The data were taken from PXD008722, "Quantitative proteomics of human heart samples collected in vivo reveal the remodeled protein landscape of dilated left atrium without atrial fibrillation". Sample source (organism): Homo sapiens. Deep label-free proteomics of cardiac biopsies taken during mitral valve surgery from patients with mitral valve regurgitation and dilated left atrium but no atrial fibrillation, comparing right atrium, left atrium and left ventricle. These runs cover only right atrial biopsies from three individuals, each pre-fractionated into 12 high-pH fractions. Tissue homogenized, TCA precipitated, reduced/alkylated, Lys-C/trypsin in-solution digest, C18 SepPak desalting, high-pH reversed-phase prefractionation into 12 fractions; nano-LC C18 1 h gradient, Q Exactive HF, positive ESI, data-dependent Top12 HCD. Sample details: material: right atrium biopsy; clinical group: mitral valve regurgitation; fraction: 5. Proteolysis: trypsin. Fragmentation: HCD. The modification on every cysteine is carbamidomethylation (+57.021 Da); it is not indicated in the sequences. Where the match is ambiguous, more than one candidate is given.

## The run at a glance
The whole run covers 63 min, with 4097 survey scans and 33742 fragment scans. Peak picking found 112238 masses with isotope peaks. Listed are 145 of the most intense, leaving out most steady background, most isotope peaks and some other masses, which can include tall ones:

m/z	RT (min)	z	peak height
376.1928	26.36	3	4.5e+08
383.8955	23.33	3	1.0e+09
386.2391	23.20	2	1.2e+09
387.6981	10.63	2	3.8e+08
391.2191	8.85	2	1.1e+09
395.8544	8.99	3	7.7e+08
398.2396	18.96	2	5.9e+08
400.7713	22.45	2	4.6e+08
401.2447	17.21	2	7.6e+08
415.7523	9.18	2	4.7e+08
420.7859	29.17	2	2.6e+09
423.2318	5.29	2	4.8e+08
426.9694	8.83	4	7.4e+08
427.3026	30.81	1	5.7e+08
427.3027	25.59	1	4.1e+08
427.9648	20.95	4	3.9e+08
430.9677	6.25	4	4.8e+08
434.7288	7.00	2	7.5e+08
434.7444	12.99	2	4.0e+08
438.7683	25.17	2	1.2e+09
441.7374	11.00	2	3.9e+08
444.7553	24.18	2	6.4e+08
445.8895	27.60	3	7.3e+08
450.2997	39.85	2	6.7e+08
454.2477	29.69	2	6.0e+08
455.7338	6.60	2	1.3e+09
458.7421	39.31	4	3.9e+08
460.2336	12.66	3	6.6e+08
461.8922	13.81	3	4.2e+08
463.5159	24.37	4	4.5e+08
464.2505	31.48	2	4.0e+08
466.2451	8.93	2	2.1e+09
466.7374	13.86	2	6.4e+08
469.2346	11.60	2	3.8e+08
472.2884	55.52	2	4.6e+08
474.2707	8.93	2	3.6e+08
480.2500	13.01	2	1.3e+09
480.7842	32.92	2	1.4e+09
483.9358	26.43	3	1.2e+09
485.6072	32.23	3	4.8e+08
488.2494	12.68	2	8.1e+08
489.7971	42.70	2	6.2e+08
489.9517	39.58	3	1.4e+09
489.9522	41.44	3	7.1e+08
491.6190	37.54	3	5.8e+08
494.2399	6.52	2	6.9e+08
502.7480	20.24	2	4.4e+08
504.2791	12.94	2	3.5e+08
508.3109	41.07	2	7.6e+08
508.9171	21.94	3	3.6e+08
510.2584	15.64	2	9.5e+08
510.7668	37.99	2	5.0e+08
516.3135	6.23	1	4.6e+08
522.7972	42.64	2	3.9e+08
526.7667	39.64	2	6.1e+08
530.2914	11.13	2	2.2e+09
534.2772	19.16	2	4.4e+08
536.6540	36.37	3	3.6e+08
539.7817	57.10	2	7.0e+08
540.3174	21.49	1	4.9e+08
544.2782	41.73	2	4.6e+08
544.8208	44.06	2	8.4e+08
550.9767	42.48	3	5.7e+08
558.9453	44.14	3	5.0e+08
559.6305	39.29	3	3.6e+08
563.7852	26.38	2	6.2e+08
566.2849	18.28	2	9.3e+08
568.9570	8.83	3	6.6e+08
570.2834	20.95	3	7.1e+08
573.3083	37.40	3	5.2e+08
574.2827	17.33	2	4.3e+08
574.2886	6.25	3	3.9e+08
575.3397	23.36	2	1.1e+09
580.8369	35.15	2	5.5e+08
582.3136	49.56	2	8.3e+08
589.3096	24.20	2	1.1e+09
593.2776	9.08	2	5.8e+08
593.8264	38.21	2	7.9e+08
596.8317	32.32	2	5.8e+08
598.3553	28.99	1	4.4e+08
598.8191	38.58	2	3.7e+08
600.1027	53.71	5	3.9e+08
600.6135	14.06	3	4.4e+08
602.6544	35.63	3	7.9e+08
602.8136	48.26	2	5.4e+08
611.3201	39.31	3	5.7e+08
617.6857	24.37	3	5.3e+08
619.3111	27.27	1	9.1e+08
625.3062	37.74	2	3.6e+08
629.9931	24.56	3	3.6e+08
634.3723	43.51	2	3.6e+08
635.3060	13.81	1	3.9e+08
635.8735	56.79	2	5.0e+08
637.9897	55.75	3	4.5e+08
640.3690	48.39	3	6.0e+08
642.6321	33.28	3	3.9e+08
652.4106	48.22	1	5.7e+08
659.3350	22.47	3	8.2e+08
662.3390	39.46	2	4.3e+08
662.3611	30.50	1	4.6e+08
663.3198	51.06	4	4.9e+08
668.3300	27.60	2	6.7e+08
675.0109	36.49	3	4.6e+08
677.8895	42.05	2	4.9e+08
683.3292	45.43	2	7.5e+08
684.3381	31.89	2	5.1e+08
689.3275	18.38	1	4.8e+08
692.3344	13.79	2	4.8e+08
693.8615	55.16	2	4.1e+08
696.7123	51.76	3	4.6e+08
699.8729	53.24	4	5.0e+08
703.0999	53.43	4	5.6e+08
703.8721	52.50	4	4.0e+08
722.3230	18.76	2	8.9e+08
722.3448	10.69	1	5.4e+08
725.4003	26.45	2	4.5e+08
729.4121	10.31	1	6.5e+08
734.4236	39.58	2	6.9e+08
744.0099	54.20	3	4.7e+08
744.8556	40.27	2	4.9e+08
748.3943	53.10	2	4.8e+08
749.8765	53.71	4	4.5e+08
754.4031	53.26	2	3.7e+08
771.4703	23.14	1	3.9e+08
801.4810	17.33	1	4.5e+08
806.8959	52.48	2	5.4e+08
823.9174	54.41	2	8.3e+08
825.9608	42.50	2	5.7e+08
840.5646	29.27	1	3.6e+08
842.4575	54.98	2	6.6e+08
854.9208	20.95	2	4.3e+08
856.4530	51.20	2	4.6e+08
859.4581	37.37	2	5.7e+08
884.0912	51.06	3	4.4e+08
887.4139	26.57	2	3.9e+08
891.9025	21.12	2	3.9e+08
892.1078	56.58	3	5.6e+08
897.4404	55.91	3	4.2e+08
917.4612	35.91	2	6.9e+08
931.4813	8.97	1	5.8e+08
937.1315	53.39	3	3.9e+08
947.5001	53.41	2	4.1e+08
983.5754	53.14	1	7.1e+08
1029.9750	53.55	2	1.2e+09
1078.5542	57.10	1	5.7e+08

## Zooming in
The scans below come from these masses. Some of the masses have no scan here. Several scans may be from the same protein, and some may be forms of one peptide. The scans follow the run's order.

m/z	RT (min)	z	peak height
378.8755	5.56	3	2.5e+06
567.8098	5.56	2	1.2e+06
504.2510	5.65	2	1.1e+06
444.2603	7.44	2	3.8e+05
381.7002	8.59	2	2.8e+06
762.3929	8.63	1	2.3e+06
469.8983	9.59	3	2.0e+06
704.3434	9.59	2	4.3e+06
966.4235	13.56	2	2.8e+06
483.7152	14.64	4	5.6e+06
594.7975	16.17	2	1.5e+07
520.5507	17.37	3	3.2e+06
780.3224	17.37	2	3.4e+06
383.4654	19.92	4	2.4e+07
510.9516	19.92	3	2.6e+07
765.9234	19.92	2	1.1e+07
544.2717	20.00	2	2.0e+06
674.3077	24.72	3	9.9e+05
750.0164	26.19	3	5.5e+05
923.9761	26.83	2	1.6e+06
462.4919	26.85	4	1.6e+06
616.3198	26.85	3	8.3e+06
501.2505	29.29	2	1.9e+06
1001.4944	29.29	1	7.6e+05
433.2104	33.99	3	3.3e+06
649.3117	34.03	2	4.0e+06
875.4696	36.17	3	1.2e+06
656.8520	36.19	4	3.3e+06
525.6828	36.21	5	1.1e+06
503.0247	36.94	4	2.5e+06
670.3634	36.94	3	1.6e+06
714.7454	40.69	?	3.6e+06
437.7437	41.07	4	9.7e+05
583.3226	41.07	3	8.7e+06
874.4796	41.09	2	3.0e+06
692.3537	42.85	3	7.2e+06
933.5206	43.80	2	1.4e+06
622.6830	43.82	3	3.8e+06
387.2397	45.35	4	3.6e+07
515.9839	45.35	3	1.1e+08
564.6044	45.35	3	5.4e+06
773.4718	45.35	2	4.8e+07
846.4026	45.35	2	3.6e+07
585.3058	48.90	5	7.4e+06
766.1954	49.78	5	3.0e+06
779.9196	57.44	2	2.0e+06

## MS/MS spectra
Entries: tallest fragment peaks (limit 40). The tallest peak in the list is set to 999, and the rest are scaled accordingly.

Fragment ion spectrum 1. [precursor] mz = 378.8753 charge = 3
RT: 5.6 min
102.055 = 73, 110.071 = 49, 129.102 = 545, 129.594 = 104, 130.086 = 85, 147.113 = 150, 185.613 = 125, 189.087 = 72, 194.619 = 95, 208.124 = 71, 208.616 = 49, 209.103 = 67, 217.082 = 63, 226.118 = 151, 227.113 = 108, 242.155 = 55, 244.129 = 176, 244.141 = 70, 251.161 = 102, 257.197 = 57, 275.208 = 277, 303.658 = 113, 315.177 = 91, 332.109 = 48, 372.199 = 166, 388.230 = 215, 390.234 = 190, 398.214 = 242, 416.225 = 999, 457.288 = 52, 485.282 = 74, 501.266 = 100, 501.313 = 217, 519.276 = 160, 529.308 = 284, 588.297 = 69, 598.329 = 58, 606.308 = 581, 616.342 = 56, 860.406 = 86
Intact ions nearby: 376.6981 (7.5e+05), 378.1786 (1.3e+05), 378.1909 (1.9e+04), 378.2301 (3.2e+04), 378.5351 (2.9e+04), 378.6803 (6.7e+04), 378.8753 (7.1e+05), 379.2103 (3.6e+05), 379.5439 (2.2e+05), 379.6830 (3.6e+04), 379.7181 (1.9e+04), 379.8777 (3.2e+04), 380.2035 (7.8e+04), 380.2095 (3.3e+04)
Peaks accounted for:
immonium E	102.06
y1-H2O	129.10
y2-NH3++	129.59
y1-NH3	130.09
y1	147.11
internal SE-CO	189.09
b4++	208.62
internal SE	217.08
b2-NH3	227.11
internal DK	244.13
b2	244.14
y2-H2O	257.20
y2	275.21
y5++	303.66
b3	315.18
internal SED	332.11
a4	388.23
y3	390.23
b4-H2O	398.21
b4	416.23
y4-H2O	501.27
a5	501.31
y4	519.28
b5	529.31
y5-H2O	588.30
b6-H2O	598.33
y5	606.31
b6	616.34
b8	860.41
Plausible peptides:
* SRATLSEDKK, very high, 99%

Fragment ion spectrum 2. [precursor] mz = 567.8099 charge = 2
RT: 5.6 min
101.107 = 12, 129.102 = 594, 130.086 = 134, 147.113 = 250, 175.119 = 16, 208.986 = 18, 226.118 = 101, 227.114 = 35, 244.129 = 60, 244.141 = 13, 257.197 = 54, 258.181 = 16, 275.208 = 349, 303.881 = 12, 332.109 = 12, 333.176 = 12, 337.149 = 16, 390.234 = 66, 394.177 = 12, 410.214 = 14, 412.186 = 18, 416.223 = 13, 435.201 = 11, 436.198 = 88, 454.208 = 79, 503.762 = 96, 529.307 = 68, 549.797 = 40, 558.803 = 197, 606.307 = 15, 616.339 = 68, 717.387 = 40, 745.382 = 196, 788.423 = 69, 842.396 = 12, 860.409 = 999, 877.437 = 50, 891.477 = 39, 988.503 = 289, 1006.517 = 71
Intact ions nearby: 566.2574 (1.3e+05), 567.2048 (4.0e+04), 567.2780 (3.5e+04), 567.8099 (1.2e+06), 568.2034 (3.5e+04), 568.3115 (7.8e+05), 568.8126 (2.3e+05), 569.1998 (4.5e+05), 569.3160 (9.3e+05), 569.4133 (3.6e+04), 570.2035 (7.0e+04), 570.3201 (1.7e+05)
The same neutral mass as scan 1, in a different charge state and at about the same time. The peaks in common include that scan's b4, b5, b6, b8, y1, y2, y3 and y5.
Peaks accounted for:
immonium K	101.11
y1-H2O	129.10
y1-NH3	130.09
y1	147.11
b2-NH3	227.11
internal DK	244.13
b2	244.14
y2-H2O	257.20
y2-NH3	258.18
y2	275.21
internal SED	332.11
y3	390.23
b4	416.22
b5	529.31
prec-H2O++	558.80
y5	606.31
b6	616.34
a7	717.39
b7	745.38
b8-H2O	842.40
b8	860.41
y8	891.48
b9	988.50
Plausible peptides:
* SRATLSEDKK, very high, 99%

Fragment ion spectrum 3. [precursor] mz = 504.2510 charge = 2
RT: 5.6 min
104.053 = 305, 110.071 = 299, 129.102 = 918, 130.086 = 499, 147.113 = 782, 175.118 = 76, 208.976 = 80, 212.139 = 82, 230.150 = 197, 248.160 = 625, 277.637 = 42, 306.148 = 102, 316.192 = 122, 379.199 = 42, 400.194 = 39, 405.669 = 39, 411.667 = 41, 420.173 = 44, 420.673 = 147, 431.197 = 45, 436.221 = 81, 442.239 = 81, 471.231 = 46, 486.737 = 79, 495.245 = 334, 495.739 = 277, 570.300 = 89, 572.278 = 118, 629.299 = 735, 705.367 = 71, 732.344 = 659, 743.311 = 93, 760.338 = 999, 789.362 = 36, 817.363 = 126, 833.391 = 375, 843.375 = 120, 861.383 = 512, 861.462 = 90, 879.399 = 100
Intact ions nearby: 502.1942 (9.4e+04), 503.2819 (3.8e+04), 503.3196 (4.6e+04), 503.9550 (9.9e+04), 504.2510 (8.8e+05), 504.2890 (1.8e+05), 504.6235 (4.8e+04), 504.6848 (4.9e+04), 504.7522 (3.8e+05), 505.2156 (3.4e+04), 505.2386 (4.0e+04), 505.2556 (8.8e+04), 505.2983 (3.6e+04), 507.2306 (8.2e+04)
Peaks accounted for:
immonium M	104.05
y1-H2O	129.10
y1-NH3	130.09
y1	147.11
y2-H2O	230.15
y2	248.16
b5-H2O++	277.64
b6-H2O++	306.15
y3	379.20
b3	400.19
b8++	431.20
y4	436.22
b4	471.23
prec-H2O++	495.25
prec-NH3++	495.74
b5	572.28
b6	629.30
a7	732.34
b7-NH3	743.31
b7	760.34
a8	833.39
b8-H2O	843.38
b8	861.38
Plausible peptides:
* RENATGMTK, very high, 99%

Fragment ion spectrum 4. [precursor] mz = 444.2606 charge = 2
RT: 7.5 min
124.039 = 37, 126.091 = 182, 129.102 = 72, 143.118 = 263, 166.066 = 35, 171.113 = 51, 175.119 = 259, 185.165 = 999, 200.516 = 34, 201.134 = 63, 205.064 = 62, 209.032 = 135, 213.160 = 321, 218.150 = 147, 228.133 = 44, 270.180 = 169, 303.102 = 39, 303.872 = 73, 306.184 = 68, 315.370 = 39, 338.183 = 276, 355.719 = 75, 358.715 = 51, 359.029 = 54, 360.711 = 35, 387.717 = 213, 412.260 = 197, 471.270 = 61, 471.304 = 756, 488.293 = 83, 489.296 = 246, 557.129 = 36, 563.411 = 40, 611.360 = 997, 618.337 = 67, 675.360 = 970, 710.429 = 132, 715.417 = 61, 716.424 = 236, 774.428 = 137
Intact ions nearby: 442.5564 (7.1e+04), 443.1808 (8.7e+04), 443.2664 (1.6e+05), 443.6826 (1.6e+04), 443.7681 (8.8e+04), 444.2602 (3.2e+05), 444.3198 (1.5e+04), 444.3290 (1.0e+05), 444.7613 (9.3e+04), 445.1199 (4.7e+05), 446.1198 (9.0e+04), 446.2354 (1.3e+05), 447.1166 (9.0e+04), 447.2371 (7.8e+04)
Peaks accounted for:
y1	175.12
a2	185.17
internal GM[Oxidation]	205.06
b2	213.16
b3	270.18
y6-CH4SO++	306.18
y6++	338.18
y7-CH4SO++	355.72
y7++	387.72
prec-CH4SO++	412.26
y4	471.30
y6-CH4SO	611.36
y5	618.34
y6	675.36
y7-CH4SO	710.43
y7	774.43
Plausible peptides:
* LVGM[Oxidation]PAKR, low, 55%
* anything else, low, 45%

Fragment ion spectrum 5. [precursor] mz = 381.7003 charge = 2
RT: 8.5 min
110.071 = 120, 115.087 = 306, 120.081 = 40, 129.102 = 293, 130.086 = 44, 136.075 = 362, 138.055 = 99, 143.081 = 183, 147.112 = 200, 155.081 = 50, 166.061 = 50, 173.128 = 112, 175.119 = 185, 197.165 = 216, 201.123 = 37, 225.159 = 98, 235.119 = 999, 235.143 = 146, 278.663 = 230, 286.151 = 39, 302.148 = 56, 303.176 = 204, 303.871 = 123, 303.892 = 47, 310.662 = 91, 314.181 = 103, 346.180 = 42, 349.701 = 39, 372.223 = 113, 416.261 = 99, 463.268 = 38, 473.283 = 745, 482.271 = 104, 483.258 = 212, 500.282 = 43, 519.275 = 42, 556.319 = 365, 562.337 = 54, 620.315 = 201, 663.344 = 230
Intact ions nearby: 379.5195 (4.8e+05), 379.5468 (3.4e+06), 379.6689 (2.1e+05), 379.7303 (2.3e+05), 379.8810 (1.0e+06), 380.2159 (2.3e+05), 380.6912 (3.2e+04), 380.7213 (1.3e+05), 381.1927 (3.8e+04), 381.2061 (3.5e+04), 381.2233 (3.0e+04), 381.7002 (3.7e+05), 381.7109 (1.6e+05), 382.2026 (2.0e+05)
Peaks accounted for:
a2	115.09
b2	143.08
y1	175.12
y6-CH4SO++	278.66
y3-NH3	286.15
y6-NH3++	302.15
y3	303.18
y6++	310.66
y7-CH4SO++	314.18
y7++	346.18
prec-CH4SO++	349.70
y4	416.26
y5	473.28
y6-CH4SO	556.32
y6	620.32
Plausible peptides:
* AAM[Oxidation]GLGAR, very high, 99%

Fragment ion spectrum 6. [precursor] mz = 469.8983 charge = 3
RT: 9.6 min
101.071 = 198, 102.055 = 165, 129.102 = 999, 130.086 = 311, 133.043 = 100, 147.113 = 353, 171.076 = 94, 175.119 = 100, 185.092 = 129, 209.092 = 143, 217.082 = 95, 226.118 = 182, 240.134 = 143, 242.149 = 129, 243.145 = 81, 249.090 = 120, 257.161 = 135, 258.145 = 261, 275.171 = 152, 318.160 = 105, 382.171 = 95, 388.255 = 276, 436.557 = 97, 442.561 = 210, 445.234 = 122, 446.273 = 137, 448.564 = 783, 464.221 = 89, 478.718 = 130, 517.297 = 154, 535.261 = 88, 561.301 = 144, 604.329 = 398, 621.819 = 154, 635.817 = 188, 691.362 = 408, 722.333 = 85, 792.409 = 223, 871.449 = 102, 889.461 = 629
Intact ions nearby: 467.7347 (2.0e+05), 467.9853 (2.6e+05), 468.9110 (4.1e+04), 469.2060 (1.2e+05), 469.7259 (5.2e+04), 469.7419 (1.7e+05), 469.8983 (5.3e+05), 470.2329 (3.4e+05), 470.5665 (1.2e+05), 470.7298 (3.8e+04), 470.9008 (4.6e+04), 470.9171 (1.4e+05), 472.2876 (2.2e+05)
Peaks accounted for:
immonium Q	101.07
immonium E	102.06
y1-H2O	129.10
y1-NH3	130.09
y1	147.11
internal SE	217.08
internal LQ	242.15
internal NK	243.15
a2	249.09
y2-H2O	257.16
y2-NH3	258.15
y2	275.17
y3	388.26
y8++	445.23
prec-CH4SO+++	448.56
prec-NH3+++	464.22
y4	517.30
y5	604.33
y11-H2O++	621.82
y6	691.36
y7	792.41
y8-H2O	871.45
y8	889.46
Plausible peptides:
* M[Oxidation]ENKPTSSELQK, very high, 99%

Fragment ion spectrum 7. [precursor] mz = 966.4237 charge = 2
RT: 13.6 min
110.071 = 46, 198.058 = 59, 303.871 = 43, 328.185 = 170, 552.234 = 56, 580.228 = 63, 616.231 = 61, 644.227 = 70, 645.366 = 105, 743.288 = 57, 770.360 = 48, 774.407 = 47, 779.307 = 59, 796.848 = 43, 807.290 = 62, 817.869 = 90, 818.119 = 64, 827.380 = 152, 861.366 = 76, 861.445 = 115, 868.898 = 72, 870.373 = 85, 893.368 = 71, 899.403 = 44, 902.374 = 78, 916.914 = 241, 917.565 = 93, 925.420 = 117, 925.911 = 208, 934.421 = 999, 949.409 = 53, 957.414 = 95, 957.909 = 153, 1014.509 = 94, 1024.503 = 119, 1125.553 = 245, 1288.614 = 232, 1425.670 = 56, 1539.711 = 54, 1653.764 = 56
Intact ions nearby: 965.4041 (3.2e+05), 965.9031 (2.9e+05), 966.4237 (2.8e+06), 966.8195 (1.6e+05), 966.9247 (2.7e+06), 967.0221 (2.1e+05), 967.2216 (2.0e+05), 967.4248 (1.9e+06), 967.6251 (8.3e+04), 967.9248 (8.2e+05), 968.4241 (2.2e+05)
Peaks accounted for:
immonium H	110.07
b6-CH4SO	580.23
a6	616.23
b6	644.23
y5	645.37
b7-CH4SO	743.29
y13++	770.36
y6	774.41
b13++	779.31
b7	807.29
y14++	827.38
y7	861.45
b15++	893.37
prec-CH4SO++	934.42
prec-H2O++	957.41
prec-NH3++	957.91
y8	1024.50
y9	1125.55
y10	1288.61
y11	1425.67
y13	1539.71
y14	1653.76
Plausible peptides:
* MM[Oxidation]NGGHYTYSENRVEK, low, 50%
* M[Oxidation]MNGGHYTYSENRVEK, low, 45%
Localization is not certain.

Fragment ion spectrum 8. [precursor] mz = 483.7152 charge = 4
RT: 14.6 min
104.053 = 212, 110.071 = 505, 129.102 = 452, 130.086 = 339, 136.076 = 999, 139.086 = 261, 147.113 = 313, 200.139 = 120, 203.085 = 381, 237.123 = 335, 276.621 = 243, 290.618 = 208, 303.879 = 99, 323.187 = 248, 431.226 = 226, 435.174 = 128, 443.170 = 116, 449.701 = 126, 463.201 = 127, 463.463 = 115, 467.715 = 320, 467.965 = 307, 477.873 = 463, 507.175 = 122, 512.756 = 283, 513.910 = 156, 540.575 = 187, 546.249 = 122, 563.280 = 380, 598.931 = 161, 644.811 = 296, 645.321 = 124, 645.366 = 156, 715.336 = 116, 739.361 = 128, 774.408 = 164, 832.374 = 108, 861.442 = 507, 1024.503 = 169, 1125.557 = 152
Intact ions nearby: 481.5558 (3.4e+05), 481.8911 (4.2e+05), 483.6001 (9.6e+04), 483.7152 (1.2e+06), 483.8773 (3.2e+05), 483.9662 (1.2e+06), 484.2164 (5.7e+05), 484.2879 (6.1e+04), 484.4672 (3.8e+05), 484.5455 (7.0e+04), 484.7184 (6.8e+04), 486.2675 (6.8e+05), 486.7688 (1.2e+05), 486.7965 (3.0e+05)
Peaks accounted for:
immonium M	104.05
immonium H	110.07
y1-H2O	129.10
y1-NH3	130.09
immonium Y	136.08
y1	147.11
y5++	323.19
y7++	431.23
b5-CH4SO	443.17
prec-CH4SO++++	467.72
prec-CH4SO++++ isotope	467.97
y8++	512.76
y13+++	513.91
y9++	563.28
y10++	644.81
y5	645.37
y6	774.41
y7	861.44
y8	1024.50
y9	1125.56
Plausible peptides:
* M[Oxidation]MNGGHYTYSENRVEK, moderate, 65%
* MM[Oxidation]NGGHYTYSENRVEK, very low, 30%
Localization is not certain.

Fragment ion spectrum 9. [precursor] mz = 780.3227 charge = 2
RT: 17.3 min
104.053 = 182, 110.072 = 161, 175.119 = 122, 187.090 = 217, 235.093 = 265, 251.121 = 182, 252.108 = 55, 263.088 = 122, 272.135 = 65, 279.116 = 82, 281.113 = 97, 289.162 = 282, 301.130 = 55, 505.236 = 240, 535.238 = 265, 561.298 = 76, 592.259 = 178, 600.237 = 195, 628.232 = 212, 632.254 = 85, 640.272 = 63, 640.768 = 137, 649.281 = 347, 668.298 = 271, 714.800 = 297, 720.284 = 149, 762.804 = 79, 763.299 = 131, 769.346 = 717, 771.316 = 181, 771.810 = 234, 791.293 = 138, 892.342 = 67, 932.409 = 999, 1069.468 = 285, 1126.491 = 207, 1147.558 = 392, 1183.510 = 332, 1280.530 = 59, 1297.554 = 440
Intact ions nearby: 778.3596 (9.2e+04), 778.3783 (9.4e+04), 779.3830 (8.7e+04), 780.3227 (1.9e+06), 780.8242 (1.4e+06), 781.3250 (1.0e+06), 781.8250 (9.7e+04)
Peaks accounted for:
immonium M	104.05
immonium H	110.07
y1	175.12
a2	235.09
internal GGH	252.11
b2	263.09
y2-NH3	272.14
y2	289.16
internal HY	301.13
y4	505.24
y8++	535.24
y10++	592.26
a6	600.24
b6	628.23
y11-H2O++	640.27
y11-NH3++	640.77
y11++	649.28
y5	668.30
y12++	714.80
a7	763.30
y6	769.35
prec-H2O++	771.32
prec-NH3++	771.81
b7	791.29
b8	892.34
y7	932.41
y8	1069.47
y9	1126.49
y10	1183.51
y11-NH3	1280.53
y11	1297.55
Plausible peptides:
* MMNGGHYTYSENR, very high, 99%

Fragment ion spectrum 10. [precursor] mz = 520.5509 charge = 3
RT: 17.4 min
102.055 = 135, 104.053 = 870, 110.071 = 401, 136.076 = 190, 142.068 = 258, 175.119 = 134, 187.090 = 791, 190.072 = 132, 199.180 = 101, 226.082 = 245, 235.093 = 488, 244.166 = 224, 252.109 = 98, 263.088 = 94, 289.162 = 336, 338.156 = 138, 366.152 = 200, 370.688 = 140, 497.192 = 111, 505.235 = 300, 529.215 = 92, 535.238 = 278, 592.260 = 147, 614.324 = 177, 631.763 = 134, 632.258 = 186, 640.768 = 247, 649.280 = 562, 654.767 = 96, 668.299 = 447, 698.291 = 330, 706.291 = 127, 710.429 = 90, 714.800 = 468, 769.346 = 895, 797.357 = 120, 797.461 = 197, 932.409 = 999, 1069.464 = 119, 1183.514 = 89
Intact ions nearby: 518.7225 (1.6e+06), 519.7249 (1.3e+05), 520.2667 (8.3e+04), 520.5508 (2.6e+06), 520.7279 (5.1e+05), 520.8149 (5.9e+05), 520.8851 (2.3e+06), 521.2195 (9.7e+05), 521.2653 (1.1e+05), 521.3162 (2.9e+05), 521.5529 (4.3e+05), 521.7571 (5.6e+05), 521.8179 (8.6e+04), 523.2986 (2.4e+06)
Same neutral mass as scan 9, in a different charge state and at about the same time. Recurring here: that scan's y6, y7, y8, y8++, y10, y10++, y11++ and y12++.
Peaks accounted for:
immonium E	102.06
immonium M	104.05
immonium H	110.07
immonium Y	136.08
y1	175.12
a2	235.09
internal GGH	252.11
b2	263.09
y2	289.16
internal NGGH	366.15
y4	505.24
y8++	535.24
y10++	592.26
y11-NH3++	640.77
y11++	649.28
y5	668.30
y12-NH3++	706.29
y12++	714.80
y6	769.35
y7	932.41
y8	1069.46
y10	1183.51
Plausible peptides:
* MMNGGHYTYSENR, very high, 99%

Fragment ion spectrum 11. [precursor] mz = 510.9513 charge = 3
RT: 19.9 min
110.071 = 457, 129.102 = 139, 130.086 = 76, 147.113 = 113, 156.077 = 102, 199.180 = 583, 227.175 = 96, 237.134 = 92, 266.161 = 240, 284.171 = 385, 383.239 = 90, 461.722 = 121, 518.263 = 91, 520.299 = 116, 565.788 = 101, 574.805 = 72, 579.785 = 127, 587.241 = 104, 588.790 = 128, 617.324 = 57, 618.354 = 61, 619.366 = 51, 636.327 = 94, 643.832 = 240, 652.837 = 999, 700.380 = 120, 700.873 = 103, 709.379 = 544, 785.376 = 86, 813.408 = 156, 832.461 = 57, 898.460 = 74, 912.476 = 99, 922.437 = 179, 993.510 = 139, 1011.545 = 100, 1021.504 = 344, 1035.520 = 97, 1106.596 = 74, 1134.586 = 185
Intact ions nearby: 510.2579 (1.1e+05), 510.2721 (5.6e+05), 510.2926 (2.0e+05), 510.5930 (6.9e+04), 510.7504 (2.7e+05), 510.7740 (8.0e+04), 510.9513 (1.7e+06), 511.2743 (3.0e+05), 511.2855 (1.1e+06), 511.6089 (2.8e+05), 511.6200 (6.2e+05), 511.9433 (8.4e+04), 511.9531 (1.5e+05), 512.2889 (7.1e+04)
Peaks accounted for:
immonium H	110.07
y1-H2O	129.10
y1-NH3	130.09
y1	147.11
a2	199.18
b2	227.18
internal VH	237.13
y2-H2O	266.16
y2	284.17
y3	383.24
y4	520.30
b10++	574.81
y5	619.37
y11-H2O++	643.83
y11++	652.84
y12-H2O++	700.38
y12-NH3++	700.87
y12++	709.38
b7	813.41
b8	912.48
b9	1011.55
Plausible peptides:
* LLGEREDVVHVHK, very high, 99%

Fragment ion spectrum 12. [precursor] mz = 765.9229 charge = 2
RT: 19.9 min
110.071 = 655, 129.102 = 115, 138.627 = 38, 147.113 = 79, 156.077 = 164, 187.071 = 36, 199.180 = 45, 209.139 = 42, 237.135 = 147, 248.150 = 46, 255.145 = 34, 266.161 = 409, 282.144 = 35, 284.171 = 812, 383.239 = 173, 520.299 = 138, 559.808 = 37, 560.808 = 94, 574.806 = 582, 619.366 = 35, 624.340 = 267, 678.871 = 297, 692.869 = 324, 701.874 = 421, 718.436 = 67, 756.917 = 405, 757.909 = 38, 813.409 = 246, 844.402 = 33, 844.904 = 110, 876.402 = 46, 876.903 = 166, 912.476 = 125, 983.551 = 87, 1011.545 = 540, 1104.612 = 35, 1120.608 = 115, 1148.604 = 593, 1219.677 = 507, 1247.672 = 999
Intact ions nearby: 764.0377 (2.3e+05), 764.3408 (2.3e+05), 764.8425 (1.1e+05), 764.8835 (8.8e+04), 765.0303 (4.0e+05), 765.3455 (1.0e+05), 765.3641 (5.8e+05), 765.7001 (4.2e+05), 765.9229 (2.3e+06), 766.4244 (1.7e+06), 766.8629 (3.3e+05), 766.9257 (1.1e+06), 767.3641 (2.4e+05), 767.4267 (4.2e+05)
Same neutral mass as scan 11, in a different charge state and at about the same time. Shared peaks include scan 11's b8, b9, b10++, y1, y2, y3, y4 and y5.
Peaks accounted for:
immonium H	110.07
y1-H2O	129.10
y1	147.11
internal GE	187.07
a2	199.18
internal VH-CO	209.14
internal VH	237.14
y2-H2O	266.16
y2	284.17
y3	383.24
y4	520.30
y9++	559.81
b10++	574.81
y5	619.37
b11++	624.34
b12++	692.87
y6	718.44
prec-H2O++	756.92
b7	813.41
b8	912.48
a9	983.55
b9	1011.55
a10	1120.61
b10	1148.60
a11	1219.68
b11	1247.67
Plausible peptides:
* LLGEREDVVHVHK, very high, 99%

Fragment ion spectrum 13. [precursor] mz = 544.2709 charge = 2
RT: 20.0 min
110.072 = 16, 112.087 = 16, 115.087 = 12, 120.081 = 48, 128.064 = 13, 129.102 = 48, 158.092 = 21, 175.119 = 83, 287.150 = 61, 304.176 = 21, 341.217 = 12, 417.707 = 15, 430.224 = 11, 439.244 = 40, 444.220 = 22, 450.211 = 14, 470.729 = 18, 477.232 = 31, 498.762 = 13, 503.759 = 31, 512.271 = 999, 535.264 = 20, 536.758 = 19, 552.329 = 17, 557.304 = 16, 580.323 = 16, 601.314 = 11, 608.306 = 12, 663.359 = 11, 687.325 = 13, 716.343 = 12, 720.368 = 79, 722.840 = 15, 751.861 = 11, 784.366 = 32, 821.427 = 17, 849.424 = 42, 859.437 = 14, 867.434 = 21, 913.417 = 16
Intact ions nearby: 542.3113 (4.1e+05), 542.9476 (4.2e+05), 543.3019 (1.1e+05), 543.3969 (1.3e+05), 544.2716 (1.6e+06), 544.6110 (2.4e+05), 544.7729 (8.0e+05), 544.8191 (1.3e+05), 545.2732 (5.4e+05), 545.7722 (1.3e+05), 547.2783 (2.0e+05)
Peaks accounted for:
immonium R-NH3	112.09
immonium F	120.08
y1-NH3	158.09
y1	175.12
b2-NH3	287.15
b2	304.18
a3	439.24
y4-CH4SO	444.22
b3-NH3	450.21
y7++	470.73
prec-CH4SO++	512.27
prec-H2O++	535.26
a4	552.33
y5-CH4SO	557.30
b4	580.32
b5-CH4SO	663.36
y6-CH4SO	720.37
b6	784.37
b7-CH4SO	849.42
b7	913.42
Plausible peptides:
* FRYLM[Oxidation]GER, very high, 99%

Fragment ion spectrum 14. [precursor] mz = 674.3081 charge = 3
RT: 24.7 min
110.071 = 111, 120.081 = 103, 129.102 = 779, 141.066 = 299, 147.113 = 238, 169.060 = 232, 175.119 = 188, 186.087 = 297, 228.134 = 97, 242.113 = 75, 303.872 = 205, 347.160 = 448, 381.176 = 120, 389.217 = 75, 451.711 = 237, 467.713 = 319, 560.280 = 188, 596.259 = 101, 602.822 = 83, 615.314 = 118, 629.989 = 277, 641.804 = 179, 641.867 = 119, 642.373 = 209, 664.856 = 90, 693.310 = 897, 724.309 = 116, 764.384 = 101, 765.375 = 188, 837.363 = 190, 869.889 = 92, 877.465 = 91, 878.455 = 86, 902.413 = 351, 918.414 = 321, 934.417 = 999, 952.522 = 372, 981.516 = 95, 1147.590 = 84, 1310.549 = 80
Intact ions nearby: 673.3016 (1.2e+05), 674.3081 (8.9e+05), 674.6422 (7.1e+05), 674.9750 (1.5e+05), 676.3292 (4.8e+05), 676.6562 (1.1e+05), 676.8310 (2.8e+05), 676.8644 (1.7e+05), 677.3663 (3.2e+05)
Peaks accounted for:
immonium H	110.07
immonium F	120.08
b2-NH3	169.06
y1	175.12
b2	186.09
internal PGS	242.11
y5++	347.16
internal PYK	389.22
y8++	467.71
y4	596.26
y5	693.31
y12++	724.31
y7	837.36
y14++	869.89
y15++	918.41
y8	934.42
y11	1310.55
Plausible peptides:
* ANPYKHFNDPGSPCFNR, very high, 99%

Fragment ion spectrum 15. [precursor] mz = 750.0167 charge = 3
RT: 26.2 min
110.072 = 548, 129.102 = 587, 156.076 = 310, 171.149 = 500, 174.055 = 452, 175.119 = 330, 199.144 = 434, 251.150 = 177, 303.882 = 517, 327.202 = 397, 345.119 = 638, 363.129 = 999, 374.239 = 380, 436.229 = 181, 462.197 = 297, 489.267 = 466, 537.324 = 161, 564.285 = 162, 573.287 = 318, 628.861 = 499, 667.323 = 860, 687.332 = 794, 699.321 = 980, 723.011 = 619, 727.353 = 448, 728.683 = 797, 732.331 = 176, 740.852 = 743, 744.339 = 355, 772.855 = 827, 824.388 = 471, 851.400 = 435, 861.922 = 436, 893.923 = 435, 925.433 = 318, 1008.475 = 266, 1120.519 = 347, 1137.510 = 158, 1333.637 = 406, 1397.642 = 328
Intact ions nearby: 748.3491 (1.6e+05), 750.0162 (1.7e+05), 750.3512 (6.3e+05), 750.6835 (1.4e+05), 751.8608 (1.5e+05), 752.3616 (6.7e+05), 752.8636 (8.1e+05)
Peaks accounted for: none
Plausible peptides: unidentified

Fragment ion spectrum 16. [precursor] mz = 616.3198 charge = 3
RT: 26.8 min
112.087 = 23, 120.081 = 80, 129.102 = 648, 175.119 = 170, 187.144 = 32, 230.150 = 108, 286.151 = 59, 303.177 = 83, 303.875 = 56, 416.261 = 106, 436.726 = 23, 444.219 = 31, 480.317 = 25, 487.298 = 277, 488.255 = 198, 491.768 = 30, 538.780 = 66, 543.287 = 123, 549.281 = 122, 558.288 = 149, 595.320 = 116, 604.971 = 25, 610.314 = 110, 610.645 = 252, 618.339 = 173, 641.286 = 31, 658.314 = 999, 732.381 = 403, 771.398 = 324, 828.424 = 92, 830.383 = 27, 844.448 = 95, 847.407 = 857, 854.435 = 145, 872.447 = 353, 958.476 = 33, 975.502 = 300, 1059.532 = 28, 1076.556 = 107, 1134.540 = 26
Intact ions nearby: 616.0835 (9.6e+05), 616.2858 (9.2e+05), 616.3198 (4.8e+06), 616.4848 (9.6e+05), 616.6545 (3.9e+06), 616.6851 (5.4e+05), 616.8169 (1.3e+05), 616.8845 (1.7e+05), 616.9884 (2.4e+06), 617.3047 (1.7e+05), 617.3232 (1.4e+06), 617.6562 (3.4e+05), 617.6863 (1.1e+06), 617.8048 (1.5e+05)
Peaks accounted for:
immonium R-NH3	112.09
y1	175.12
internal TK	230.15
b2	286.15
y2	303.18
y3	416.26
b8++	436.73
b4	444.22
y4	487.30
y8++	488.26
b9-H2O++	491.77
y9++	538.78
b5	543.29
b10-H2O++	549.28
b10++	558.29
y10++	595.32
prec-H2O+++	610.31
prec-NH3+++	610.65
y5	618.34
b6-NH3	641.29
b6	658.31
y6	732.38
b7	771.40
y7-NH3	830.38
a8	844.45
y7	847.41
b8-H2O	854.44
b8	872.45
y8-NH3	958.48
y8	975.50
y9-NH3	1059.53
y9	1076.56
Plausible peptides:
* RETGVDLTKDNMALQR, very high, 99%

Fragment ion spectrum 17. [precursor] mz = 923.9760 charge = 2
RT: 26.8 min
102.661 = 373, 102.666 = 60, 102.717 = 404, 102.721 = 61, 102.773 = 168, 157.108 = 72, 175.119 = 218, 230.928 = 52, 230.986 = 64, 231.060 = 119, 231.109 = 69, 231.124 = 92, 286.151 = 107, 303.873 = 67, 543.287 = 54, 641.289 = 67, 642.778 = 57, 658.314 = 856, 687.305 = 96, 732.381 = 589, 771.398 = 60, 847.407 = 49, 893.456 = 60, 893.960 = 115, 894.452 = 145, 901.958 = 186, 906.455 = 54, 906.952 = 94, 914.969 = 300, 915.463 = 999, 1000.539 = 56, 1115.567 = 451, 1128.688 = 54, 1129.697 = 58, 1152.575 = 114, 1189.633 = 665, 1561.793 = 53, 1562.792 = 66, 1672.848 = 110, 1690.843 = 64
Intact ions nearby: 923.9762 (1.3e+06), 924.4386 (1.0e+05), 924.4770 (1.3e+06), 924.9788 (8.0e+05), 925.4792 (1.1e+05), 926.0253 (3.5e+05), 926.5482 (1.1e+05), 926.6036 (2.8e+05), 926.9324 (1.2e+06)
Same neutral mass as scan 16, in a different charge state and at about the same time. Shared peaks include scan 16's b2, b5, b6, b7, y1, y6 and y7.
Peaks accounted for:
y1-H2O	157.11
y1	175.12
b2	286.15
b5	543.29
b6-NH3	641.29
b6	658.31
y6	732.38
b7	771.40
y7	847.41
prec-H2O++	914.97
prec-NH3++	915.46
b9	1000.54
b10	1115.57
y10	1189.63
y14	1561.79
y14 isotope	1562.79
y15	1690.84
Plausible peptides:
* RETGVDLTKDNMALQR, very high, 99%

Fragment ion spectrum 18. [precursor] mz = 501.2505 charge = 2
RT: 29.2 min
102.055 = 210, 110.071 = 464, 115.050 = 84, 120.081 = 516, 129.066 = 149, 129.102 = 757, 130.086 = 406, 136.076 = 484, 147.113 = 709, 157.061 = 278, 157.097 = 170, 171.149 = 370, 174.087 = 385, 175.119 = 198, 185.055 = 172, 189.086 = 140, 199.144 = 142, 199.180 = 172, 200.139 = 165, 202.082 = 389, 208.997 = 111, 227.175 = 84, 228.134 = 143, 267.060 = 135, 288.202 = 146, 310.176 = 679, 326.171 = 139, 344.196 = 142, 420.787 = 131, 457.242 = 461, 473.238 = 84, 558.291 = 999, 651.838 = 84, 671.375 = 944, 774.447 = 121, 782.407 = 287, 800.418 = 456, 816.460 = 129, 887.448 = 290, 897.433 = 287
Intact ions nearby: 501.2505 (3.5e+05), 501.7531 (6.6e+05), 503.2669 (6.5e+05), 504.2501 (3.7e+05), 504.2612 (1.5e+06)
Peaks accounted for:
immonium E	102.06
immonium F	120.08
y1-H2O	129.10
y1-NH3	130.09
immonium Y	136.08
y1	147.11
a2	174.09
b2-NH3	185.06
b2	202.08
y2	310.18
y3	457.24
y4	558.29
y5	671.38
y6-H2O	782.41
y6	800.42
y7	887.45
Plausible peptides:
* NSELTFYK, very high, 99%

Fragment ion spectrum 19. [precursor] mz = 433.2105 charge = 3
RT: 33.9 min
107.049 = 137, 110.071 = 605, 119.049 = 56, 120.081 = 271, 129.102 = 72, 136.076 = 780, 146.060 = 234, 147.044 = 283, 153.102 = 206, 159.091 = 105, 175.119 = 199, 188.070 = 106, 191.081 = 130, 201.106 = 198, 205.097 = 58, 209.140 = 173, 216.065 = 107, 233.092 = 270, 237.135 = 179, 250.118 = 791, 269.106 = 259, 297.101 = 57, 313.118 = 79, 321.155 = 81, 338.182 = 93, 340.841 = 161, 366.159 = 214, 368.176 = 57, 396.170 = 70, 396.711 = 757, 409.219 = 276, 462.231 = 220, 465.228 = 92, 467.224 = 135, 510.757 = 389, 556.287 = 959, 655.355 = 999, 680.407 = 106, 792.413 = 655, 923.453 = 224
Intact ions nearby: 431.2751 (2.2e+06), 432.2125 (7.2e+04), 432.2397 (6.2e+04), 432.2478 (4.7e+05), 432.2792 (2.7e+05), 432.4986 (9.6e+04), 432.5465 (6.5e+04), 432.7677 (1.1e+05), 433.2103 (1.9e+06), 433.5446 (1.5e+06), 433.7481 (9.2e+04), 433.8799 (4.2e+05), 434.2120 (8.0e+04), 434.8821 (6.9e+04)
Peaks accounted for:
immonium H	110.07
immonium F	120.08
immonium Y	136.08
y1	175.12
internal HV-CO	209.14
internal HV	237.14
a2	250.12
internal MH	269.11
y2-NH3	321.16
y2	338.18
y8+++	340.84
internal PMH	366.16
internal MHV	368.18
y6++	396.71
y3	409.22
y7++	462.23
internal PMHV	465.23
y8++	510.76
y4	556.29
y5	655.36
y6	792.41
y7	923.45
Plausible peptides:
* NYPMHVFAYR, very high, 99%

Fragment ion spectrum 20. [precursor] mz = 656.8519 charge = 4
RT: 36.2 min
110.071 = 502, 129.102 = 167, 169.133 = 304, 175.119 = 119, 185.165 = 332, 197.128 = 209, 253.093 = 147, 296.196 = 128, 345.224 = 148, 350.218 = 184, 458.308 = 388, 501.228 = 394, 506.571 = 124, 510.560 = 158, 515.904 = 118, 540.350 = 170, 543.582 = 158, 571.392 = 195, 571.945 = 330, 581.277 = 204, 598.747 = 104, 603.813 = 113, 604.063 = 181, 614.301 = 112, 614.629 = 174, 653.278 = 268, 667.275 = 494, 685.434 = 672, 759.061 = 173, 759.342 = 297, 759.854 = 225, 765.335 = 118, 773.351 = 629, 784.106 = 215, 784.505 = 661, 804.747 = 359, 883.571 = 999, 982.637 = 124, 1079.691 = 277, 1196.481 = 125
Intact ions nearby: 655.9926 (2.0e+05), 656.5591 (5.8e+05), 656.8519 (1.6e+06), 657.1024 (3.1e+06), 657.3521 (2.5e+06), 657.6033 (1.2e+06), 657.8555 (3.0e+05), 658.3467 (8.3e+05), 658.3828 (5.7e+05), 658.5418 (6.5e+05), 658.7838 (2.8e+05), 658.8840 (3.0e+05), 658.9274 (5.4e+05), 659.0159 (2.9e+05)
Peaks accounted for:
immonium H	110.07
internal PV-CO	169.13
y1	175.12
a2	185.17
internal PV	197.13
internal HD	253.09
internal PVV	296.20
y3	345.22
b3	350.22
y4	458.31
b13+++	515.90
y10++	540.35
y5	571.39
b15+++	581.28
y21++++	603.81
y21++++ isotope	604.06
b16+++	614.30
y6	685.43
y20+++	759.06
b13++	773.35
y7	784.51
y21+++	804.75
y8	883.57
y9	982.64
y10	1079.69
Plausible peptides:
* VLHDAQQQCRDGHPVVVNILIGR, very high, 99%

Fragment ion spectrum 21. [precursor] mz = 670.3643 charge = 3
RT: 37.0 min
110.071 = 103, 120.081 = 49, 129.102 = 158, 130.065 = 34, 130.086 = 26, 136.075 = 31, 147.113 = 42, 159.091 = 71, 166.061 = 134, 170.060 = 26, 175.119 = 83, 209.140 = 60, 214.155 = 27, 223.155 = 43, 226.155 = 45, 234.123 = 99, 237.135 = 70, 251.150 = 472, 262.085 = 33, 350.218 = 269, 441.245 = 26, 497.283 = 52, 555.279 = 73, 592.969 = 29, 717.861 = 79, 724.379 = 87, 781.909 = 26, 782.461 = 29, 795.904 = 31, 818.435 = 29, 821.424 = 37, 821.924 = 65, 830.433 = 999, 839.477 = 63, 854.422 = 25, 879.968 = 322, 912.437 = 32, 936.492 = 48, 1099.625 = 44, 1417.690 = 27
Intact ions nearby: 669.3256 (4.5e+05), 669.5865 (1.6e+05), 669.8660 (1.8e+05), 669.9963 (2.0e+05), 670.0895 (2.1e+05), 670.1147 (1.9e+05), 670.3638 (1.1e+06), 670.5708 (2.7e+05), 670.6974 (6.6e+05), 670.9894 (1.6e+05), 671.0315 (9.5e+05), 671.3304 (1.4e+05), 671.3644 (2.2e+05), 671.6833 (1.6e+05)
Peaks accounted for:
immonium H	110.07
immonium F	120.08
y1	175.12
internal HV-CO	209.14
a2	223.16
internal PK	226.16
internal HV	237.14
b2	251.15
b3	350.22
y9++	555.28
y12++	717.86
y6	724.38
y13++	781.91
y14-H2O++	821.42
y14-NH3++	821.92
y14++	830.43
y15++	879.97
y12-NH3	1417.69
Plausible peptides:
* IHVPKPLDRNDGTFLMR, high, 90%

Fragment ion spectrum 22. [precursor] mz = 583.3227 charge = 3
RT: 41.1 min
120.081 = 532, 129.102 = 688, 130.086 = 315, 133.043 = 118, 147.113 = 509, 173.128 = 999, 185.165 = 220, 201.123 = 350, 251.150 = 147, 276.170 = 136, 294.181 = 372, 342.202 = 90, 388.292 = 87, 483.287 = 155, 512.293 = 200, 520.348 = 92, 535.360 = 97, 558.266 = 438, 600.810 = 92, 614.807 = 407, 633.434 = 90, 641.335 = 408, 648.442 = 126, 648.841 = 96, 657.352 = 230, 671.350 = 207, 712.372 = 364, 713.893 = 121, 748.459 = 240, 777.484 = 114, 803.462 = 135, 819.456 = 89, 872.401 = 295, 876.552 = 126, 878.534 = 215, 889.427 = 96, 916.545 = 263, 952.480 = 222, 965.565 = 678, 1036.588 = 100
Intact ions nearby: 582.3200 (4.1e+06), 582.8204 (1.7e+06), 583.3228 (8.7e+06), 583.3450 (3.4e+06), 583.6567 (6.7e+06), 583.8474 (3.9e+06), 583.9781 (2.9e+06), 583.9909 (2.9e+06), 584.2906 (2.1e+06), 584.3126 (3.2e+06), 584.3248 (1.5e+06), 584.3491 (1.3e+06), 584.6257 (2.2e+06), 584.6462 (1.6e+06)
Peaks accounted for:
immonium F	120.08
y1-H2O	129.10
y1-NH3	130.09
immonium C(cam)	133.04
y1	147.11
y2-H2O	276.17
y2	294.18
internal DIL	342.20
b4	512.29
y4	520.35
b9++	558.27
b10++	614.81
y5	633.43
b5	641.34
b11++	671.35
b6	712.37
y6	748.46
b7	872.40
y7	876.55
y8	1036.59
Plausible peptides:
* NRLQEACKDILLFK, very high, 99%

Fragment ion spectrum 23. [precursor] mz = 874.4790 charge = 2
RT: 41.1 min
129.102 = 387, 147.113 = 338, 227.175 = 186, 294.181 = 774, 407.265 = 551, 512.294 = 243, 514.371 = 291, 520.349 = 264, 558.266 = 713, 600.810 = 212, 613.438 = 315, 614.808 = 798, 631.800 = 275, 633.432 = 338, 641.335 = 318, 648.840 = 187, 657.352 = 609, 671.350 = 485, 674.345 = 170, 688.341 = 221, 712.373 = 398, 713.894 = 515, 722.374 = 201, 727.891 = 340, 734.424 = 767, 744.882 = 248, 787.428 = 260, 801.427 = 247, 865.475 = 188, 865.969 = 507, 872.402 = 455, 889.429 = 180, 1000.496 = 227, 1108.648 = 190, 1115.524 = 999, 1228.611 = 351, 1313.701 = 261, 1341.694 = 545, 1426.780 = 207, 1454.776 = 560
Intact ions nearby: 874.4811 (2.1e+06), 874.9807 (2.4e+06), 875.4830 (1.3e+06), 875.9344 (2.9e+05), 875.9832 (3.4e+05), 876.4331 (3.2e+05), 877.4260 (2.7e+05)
The same neutral mass as scan 22, at another charge and at about the same time. The peaks in common include scan 22's b7, b9++, b10++, b11++, y1, y2, y4 and y5.
Peaks accounted for:
y1-H2O	129.10
y1	147.11
internal IL	227.18
y2	294.18
y3	407.27
b4	512.29
y4	520.35
b9++	558.27
b10++	614.81
y5	633.43
b5	641.34
b11++	671.35
y11-NH3++	674.35
b6	712.37
b12++	727.89
b13++	801.43
prec-H2O++	865.48
prec-NH3++	865.97
b7	872.40
b8	1000.50
b9	1115.52
b10	1228.61
a11	1313.70
b11	1341.69
a12	1426.78
b12	1454.78
Plausible peptides:
* NRLQEACKDILLFK, very high, 99%

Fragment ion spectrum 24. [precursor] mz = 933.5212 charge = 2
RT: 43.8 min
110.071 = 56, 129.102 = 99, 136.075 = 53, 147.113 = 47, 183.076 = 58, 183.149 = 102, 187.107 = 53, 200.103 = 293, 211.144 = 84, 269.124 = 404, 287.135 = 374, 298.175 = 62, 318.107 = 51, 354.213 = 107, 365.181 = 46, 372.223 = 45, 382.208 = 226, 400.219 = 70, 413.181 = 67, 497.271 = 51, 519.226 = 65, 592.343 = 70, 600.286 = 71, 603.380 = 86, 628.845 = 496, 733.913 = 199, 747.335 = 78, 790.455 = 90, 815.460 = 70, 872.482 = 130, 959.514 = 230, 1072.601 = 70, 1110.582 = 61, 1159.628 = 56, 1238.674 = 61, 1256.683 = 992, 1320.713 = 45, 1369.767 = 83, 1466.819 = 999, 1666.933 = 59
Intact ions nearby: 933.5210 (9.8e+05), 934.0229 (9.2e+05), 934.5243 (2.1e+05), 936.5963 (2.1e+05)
Peaks accounted for:
y1-H2O	129.10
y1	147.11
b2-NH3	183.08
internal LP-CO	183.15
b2	200.10
internal LP	211.14
b3-H2O	269.12
b3	287.14
internal SLP	298.18
a4	372.22
b4-H2O	382.21
b4	400.22
b5	497.27
b6-H2O	592.34
y6	603.38
y13++	628.85
y15++	733.91
y16++	790.46
y8	815.46
y9	872.48
y10	959.51
y11	1072.60
y12	1159.63
y13-H2O	1238.67
y13	1256.68
y14	1369.77
y15	1466.82
y17	1666.93
Plausible peptides:
* AQSLPLPSLSGPDASLGKK, very high, 99%

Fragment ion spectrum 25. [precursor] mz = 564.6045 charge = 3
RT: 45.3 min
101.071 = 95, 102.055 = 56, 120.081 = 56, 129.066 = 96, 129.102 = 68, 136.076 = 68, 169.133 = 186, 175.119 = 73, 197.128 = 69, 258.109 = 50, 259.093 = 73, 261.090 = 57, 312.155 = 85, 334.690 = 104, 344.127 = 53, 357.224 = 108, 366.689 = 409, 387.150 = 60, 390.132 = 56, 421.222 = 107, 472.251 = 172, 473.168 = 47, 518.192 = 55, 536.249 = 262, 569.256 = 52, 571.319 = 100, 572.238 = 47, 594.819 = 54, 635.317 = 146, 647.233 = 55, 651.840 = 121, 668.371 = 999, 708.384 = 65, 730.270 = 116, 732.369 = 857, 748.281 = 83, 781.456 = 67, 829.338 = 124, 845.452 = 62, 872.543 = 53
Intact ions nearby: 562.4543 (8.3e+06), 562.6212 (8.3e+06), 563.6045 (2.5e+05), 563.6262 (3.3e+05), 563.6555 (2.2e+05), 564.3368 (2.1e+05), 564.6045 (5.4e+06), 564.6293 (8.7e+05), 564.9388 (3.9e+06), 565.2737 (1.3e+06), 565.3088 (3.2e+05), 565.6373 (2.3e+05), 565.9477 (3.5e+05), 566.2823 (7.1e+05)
Peaks accounted for:
a2	101.07
immonium E	102.06
b2	129.07
internal PV-CO	169.13
y1	175.12
internal PV	197.13
b3	258.11
internal EE	259.09
internal EM	261.09
internal PVD	312.16
y6-CH4SO++	334.69
y3-CH4SO	357.22
y6++	366.69
b4	387.15
internal EEM	390.13
y3	421.22
y4-CH4SO	472.25
b5	518.19
y4	536.25
y5-CH4SO	571.32
y5	635.32
b6	647.23
y6-CH4SO	668.37
b7-H2O	730.27
y6	732.37
b7	748.28
y7-CH4SO	781.46
b8-H2O	829.34
y7	845.45
Plausible peptides:
* GAEEMETVIPVDVM[Oxidation]R, very high, 99%

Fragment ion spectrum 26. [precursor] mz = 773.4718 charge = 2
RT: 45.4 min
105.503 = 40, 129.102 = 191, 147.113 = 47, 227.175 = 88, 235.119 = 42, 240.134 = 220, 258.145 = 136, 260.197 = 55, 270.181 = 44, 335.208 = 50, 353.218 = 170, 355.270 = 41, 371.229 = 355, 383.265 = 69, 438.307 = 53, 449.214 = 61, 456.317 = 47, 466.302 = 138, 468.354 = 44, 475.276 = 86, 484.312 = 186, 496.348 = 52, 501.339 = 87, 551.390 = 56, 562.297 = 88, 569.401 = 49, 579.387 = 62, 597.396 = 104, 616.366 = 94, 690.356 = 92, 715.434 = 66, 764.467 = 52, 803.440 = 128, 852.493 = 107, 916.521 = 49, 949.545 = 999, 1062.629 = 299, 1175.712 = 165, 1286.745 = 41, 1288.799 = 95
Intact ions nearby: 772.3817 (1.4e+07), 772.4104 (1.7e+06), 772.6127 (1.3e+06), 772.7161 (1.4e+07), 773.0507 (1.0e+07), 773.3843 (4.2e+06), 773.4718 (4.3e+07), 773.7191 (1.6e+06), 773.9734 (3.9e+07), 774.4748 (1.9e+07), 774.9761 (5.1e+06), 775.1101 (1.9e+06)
Peaks accounted for:
y1-H2O	129.10
y1	147.11
internal LI	227.18
internal PH	235.12
b2-H2O	240.13
b2	258.15
y2	260.20
b3-H2O	353.22
internal KLI	355.27
b3	371.23
internal PHVD	449.21
a4	456.32
b4-H2O	466.30
internal KLIL	468.35
y8++	475.28
b4	484.31
y4	501.34
internal PHVDI	562.30
a5	569.40
b5-H2O	579.39
b5	597.40
y5	616.37
internal PHVDIQ	690.36
y6	715.43
prec-H2O++	764.47
y7	852.49
y8	949.55
y9	1062.63
y10	1175.71
b11	1286.75
y11	1288.80
Plausible peptides:
* EKLILPHVDIQLK, very high, 99%

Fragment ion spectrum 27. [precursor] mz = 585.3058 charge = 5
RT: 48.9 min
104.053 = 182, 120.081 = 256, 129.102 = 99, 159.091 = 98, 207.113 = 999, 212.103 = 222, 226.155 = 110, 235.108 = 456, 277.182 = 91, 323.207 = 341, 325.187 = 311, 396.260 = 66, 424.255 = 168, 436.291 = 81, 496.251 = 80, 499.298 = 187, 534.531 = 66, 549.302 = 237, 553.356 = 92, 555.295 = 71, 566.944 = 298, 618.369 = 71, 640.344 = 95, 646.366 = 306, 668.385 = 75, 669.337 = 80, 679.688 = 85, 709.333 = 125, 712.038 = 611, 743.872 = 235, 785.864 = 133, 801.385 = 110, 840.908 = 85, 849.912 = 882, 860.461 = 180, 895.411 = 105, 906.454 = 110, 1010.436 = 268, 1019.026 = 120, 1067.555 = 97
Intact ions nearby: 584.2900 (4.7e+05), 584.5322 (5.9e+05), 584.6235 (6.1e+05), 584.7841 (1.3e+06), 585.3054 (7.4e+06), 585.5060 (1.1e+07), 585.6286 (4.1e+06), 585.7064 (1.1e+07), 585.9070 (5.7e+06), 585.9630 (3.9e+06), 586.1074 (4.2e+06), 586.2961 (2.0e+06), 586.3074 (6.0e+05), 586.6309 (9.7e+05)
Peaks accounted for:
immonium F	120.08
y1-H2O	129.10
immonium W	159.09
y5	549.30
b16+++	555.30
y6	709.33
y13++	785.86
y7	895.41
y8	1010.44
Plausible peptides:
* EVNAAIAATKSRHSVQFVDWCPTGFK picked at isotope +3, low, 55%
* anything else, low, 45%

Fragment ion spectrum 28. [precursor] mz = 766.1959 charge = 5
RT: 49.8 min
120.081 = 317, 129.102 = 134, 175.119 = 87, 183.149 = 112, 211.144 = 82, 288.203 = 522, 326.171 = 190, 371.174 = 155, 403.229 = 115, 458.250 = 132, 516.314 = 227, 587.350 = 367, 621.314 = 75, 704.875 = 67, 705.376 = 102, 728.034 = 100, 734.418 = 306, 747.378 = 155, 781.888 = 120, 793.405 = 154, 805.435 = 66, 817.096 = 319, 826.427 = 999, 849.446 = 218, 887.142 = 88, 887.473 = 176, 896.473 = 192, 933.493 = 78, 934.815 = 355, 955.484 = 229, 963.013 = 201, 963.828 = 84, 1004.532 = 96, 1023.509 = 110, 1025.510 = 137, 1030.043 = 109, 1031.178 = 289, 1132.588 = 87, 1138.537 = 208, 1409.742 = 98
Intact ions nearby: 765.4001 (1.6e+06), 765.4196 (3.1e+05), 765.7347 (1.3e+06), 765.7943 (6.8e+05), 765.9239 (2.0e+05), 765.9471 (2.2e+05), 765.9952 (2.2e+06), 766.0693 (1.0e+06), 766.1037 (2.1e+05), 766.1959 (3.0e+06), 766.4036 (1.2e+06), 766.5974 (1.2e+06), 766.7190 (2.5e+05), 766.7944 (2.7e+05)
Peaks accounted for:
immonium F	120.08
y1	175.12
internal PI-CO	183.15
internal PI	211.14
y2	288.20
internal PID	326.17
y3	403.23
y4	516.31
y5	587.35
b18+++	728.03
y6	734.42
b12++	747.38
b20+++	793.41
b21+++	826.43
y7	849.45
b23+++	896.47
b24+++	934.82
b25+++	963.83
y9	1023.51
y19++	1030.04
b27+++	1031.18
y10	1138.54
Plausible peptides:
* RFKETTRPFSNECLGTTRPVVPIDSSDFALDIR picked at isotope +2, high, 90%

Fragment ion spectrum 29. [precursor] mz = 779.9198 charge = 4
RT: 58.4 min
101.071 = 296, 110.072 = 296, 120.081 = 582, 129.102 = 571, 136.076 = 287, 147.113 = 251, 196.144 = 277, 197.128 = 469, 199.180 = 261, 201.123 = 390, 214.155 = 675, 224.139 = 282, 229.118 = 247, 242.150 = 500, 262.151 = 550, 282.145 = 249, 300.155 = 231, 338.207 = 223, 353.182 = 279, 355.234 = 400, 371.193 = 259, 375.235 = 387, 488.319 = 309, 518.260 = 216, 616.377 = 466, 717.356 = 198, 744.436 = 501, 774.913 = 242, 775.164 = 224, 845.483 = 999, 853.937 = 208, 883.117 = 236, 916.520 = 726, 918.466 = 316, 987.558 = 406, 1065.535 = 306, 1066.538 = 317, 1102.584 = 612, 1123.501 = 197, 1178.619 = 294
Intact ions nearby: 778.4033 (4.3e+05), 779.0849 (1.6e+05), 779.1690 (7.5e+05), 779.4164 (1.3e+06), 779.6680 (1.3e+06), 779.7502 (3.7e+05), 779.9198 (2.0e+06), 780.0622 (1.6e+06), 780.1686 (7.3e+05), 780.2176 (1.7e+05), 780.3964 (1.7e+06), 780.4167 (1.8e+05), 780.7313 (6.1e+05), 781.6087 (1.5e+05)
Peaks accounted for: none
Plausible peptides: no peptide assigned
Some peaks fit a peptide that may have been co-isolated: EVAAFAQFGSDLDAATQQLLSR/3 at m/z 780.06, with b2 229.12, y2 262.15, b3 300.16, b4 371.19, y3 375.24, y4 488.32, b5 518.26, y5 616.38, b7 717.36, y6 744.44, y7 845.48, y8 916.52, y9 987.56, y10 1102.58, b11 1123.50

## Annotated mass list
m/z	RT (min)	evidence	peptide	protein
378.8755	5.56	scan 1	SRATLSEDKK	ACAD9
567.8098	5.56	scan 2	SRATLSEDKK	ACAD9
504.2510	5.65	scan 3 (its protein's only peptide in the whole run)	RENATGMTK	MAPDA (rests on one peptide)
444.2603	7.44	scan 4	LVGM[Oxidation]PAKR (uncertain)	HSPA9, if the peptide is right
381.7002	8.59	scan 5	AAM[Oxidation]GLGAR	ILVBL
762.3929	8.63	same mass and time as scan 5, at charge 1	AAM[Oxidation]GLGAR	ILVBL
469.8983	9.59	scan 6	M[Oxidation]ENKPTSSELQK	PAM
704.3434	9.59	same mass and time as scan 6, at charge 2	M[Oxidation]ENKPTSSELQK	PAM
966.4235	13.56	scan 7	MM[Oxidation]NGGHYTYSENRVEK (site uncertain)	PARK7
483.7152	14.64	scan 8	M[Oxidation]MNGGHYTYSENRVEK (site uncertain)	PARK7
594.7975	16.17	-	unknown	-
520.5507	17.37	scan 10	MMNGGHYTYSENR	PARK7
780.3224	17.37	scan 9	MMNGGHYTYSENR	PARK7
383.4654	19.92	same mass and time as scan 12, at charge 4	LLGEREDVVHVHK	PAM
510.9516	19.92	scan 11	LLGEREDVVHVHK	PAM
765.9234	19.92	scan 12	LLGEREDVVHVHK	PAM
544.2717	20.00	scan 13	FRYLM[Oxidation]GER	LDHA
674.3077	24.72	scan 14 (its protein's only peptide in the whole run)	ANPYKHFNDPGSPCFNR	RNF14 (rests on one peptide)
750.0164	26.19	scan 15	unknown	-
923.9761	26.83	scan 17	RETGVDLTKDNMALQR	HSPA9
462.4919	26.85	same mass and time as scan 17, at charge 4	RETGVDLTKDNMALQR	HSPA9
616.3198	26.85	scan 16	RETGVDLTKDNMALQR	HSPA9
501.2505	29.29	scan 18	NSELTFYK	SPTB
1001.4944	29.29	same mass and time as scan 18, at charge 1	NSELTFYK	SPTB
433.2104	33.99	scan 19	NYPMHVFAYR	PAM
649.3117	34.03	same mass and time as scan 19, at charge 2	NYPMHVFAYR	PAM
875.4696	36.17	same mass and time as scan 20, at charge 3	VLHDAQQQCRDGHPVVVNILIGR	ILVBL
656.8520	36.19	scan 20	VLHDAQQQCRDGHPVVVNILIGR	ILVBL
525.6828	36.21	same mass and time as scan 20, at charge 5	VLHDAQQQCRDGHPVVVNILIGR	ILVBL
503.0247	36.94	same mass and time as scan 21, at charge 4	IHVPKPLDRNDGTFLMR	POGLUT3
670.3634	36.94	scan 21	IHVPKPLDRNDGTFLMR	POGLUT3
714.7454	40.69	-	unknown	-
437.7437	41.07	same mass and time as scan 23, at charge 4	NRLQEACKDILLFK	PRKAR2B
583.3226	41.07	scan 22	NRLQEACKDILLFK	PRKAR2B
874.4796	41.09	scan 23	NRLQEACKDILLFK	PRKAR2B
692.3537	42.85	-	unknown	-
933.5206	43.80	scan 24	AQSLPLPSLSGPDASLGKK	SPTB
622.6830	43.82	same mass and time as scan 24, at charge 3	AQSLPLPSLSGPDASLGKK	SPTB
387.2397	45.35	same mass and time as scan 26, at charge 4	EKLILPHVDIQLK	IDH2
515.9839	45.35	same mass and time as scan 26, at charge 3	EKLILPHVDIQLK	IDH2
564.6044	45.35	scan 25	GAEEMETVIPVDVM[Oxidation]R	PARK7
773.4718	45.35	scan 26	EKLILPHVDIQLK	IDH2
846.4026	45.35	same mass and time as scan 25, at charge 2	GAEEMETVIPVDVM[Oxidation]R	PARK7
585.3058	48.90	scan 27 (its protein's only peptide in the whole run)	EVNAAIAATKSRHSVQFVDWCPTGFK picked at isotope +3 (uncertain)	TUBAL3, if the peptide is right (rests on one peptide)
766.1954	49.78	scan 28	RFKETTRPFSNECLGTTRPVVPIDSSDFALDIR picked at isotope +2	PAM
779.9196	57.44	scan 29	unknown	-

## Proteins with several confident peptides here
- Scans 5 and 20: 2 peptides of 2-hydroxyacyl-CoA lyase 2 (ILVBL, A1L0T0). These scans cover residues 578-585 and 600-622 of its 632 residues.
- Scans 6, 11, 12, 19 and 28: 4 peptides of Peptidyl-glycine alpha-amidating monooxygenase (PAM, P19021). These scans cover residues 30-62, 226-235, 397-409 and 838-849 of its 973 residues.
- Scans 7, 8, 9, 10 and 25: 3 peptides of Parkinson disease protein 7 (PARK7, Q99497). These scans cover residues 13-27 and 133-148 of its 189 residues.
- Scans 18 and 24: 2 peptides of Isoform 2 of Spectrin beta chain, erythrocytic (SPTB, P11277-2). These scans cover residues 2212-2219 and 2297-2315 of its 2328 residues.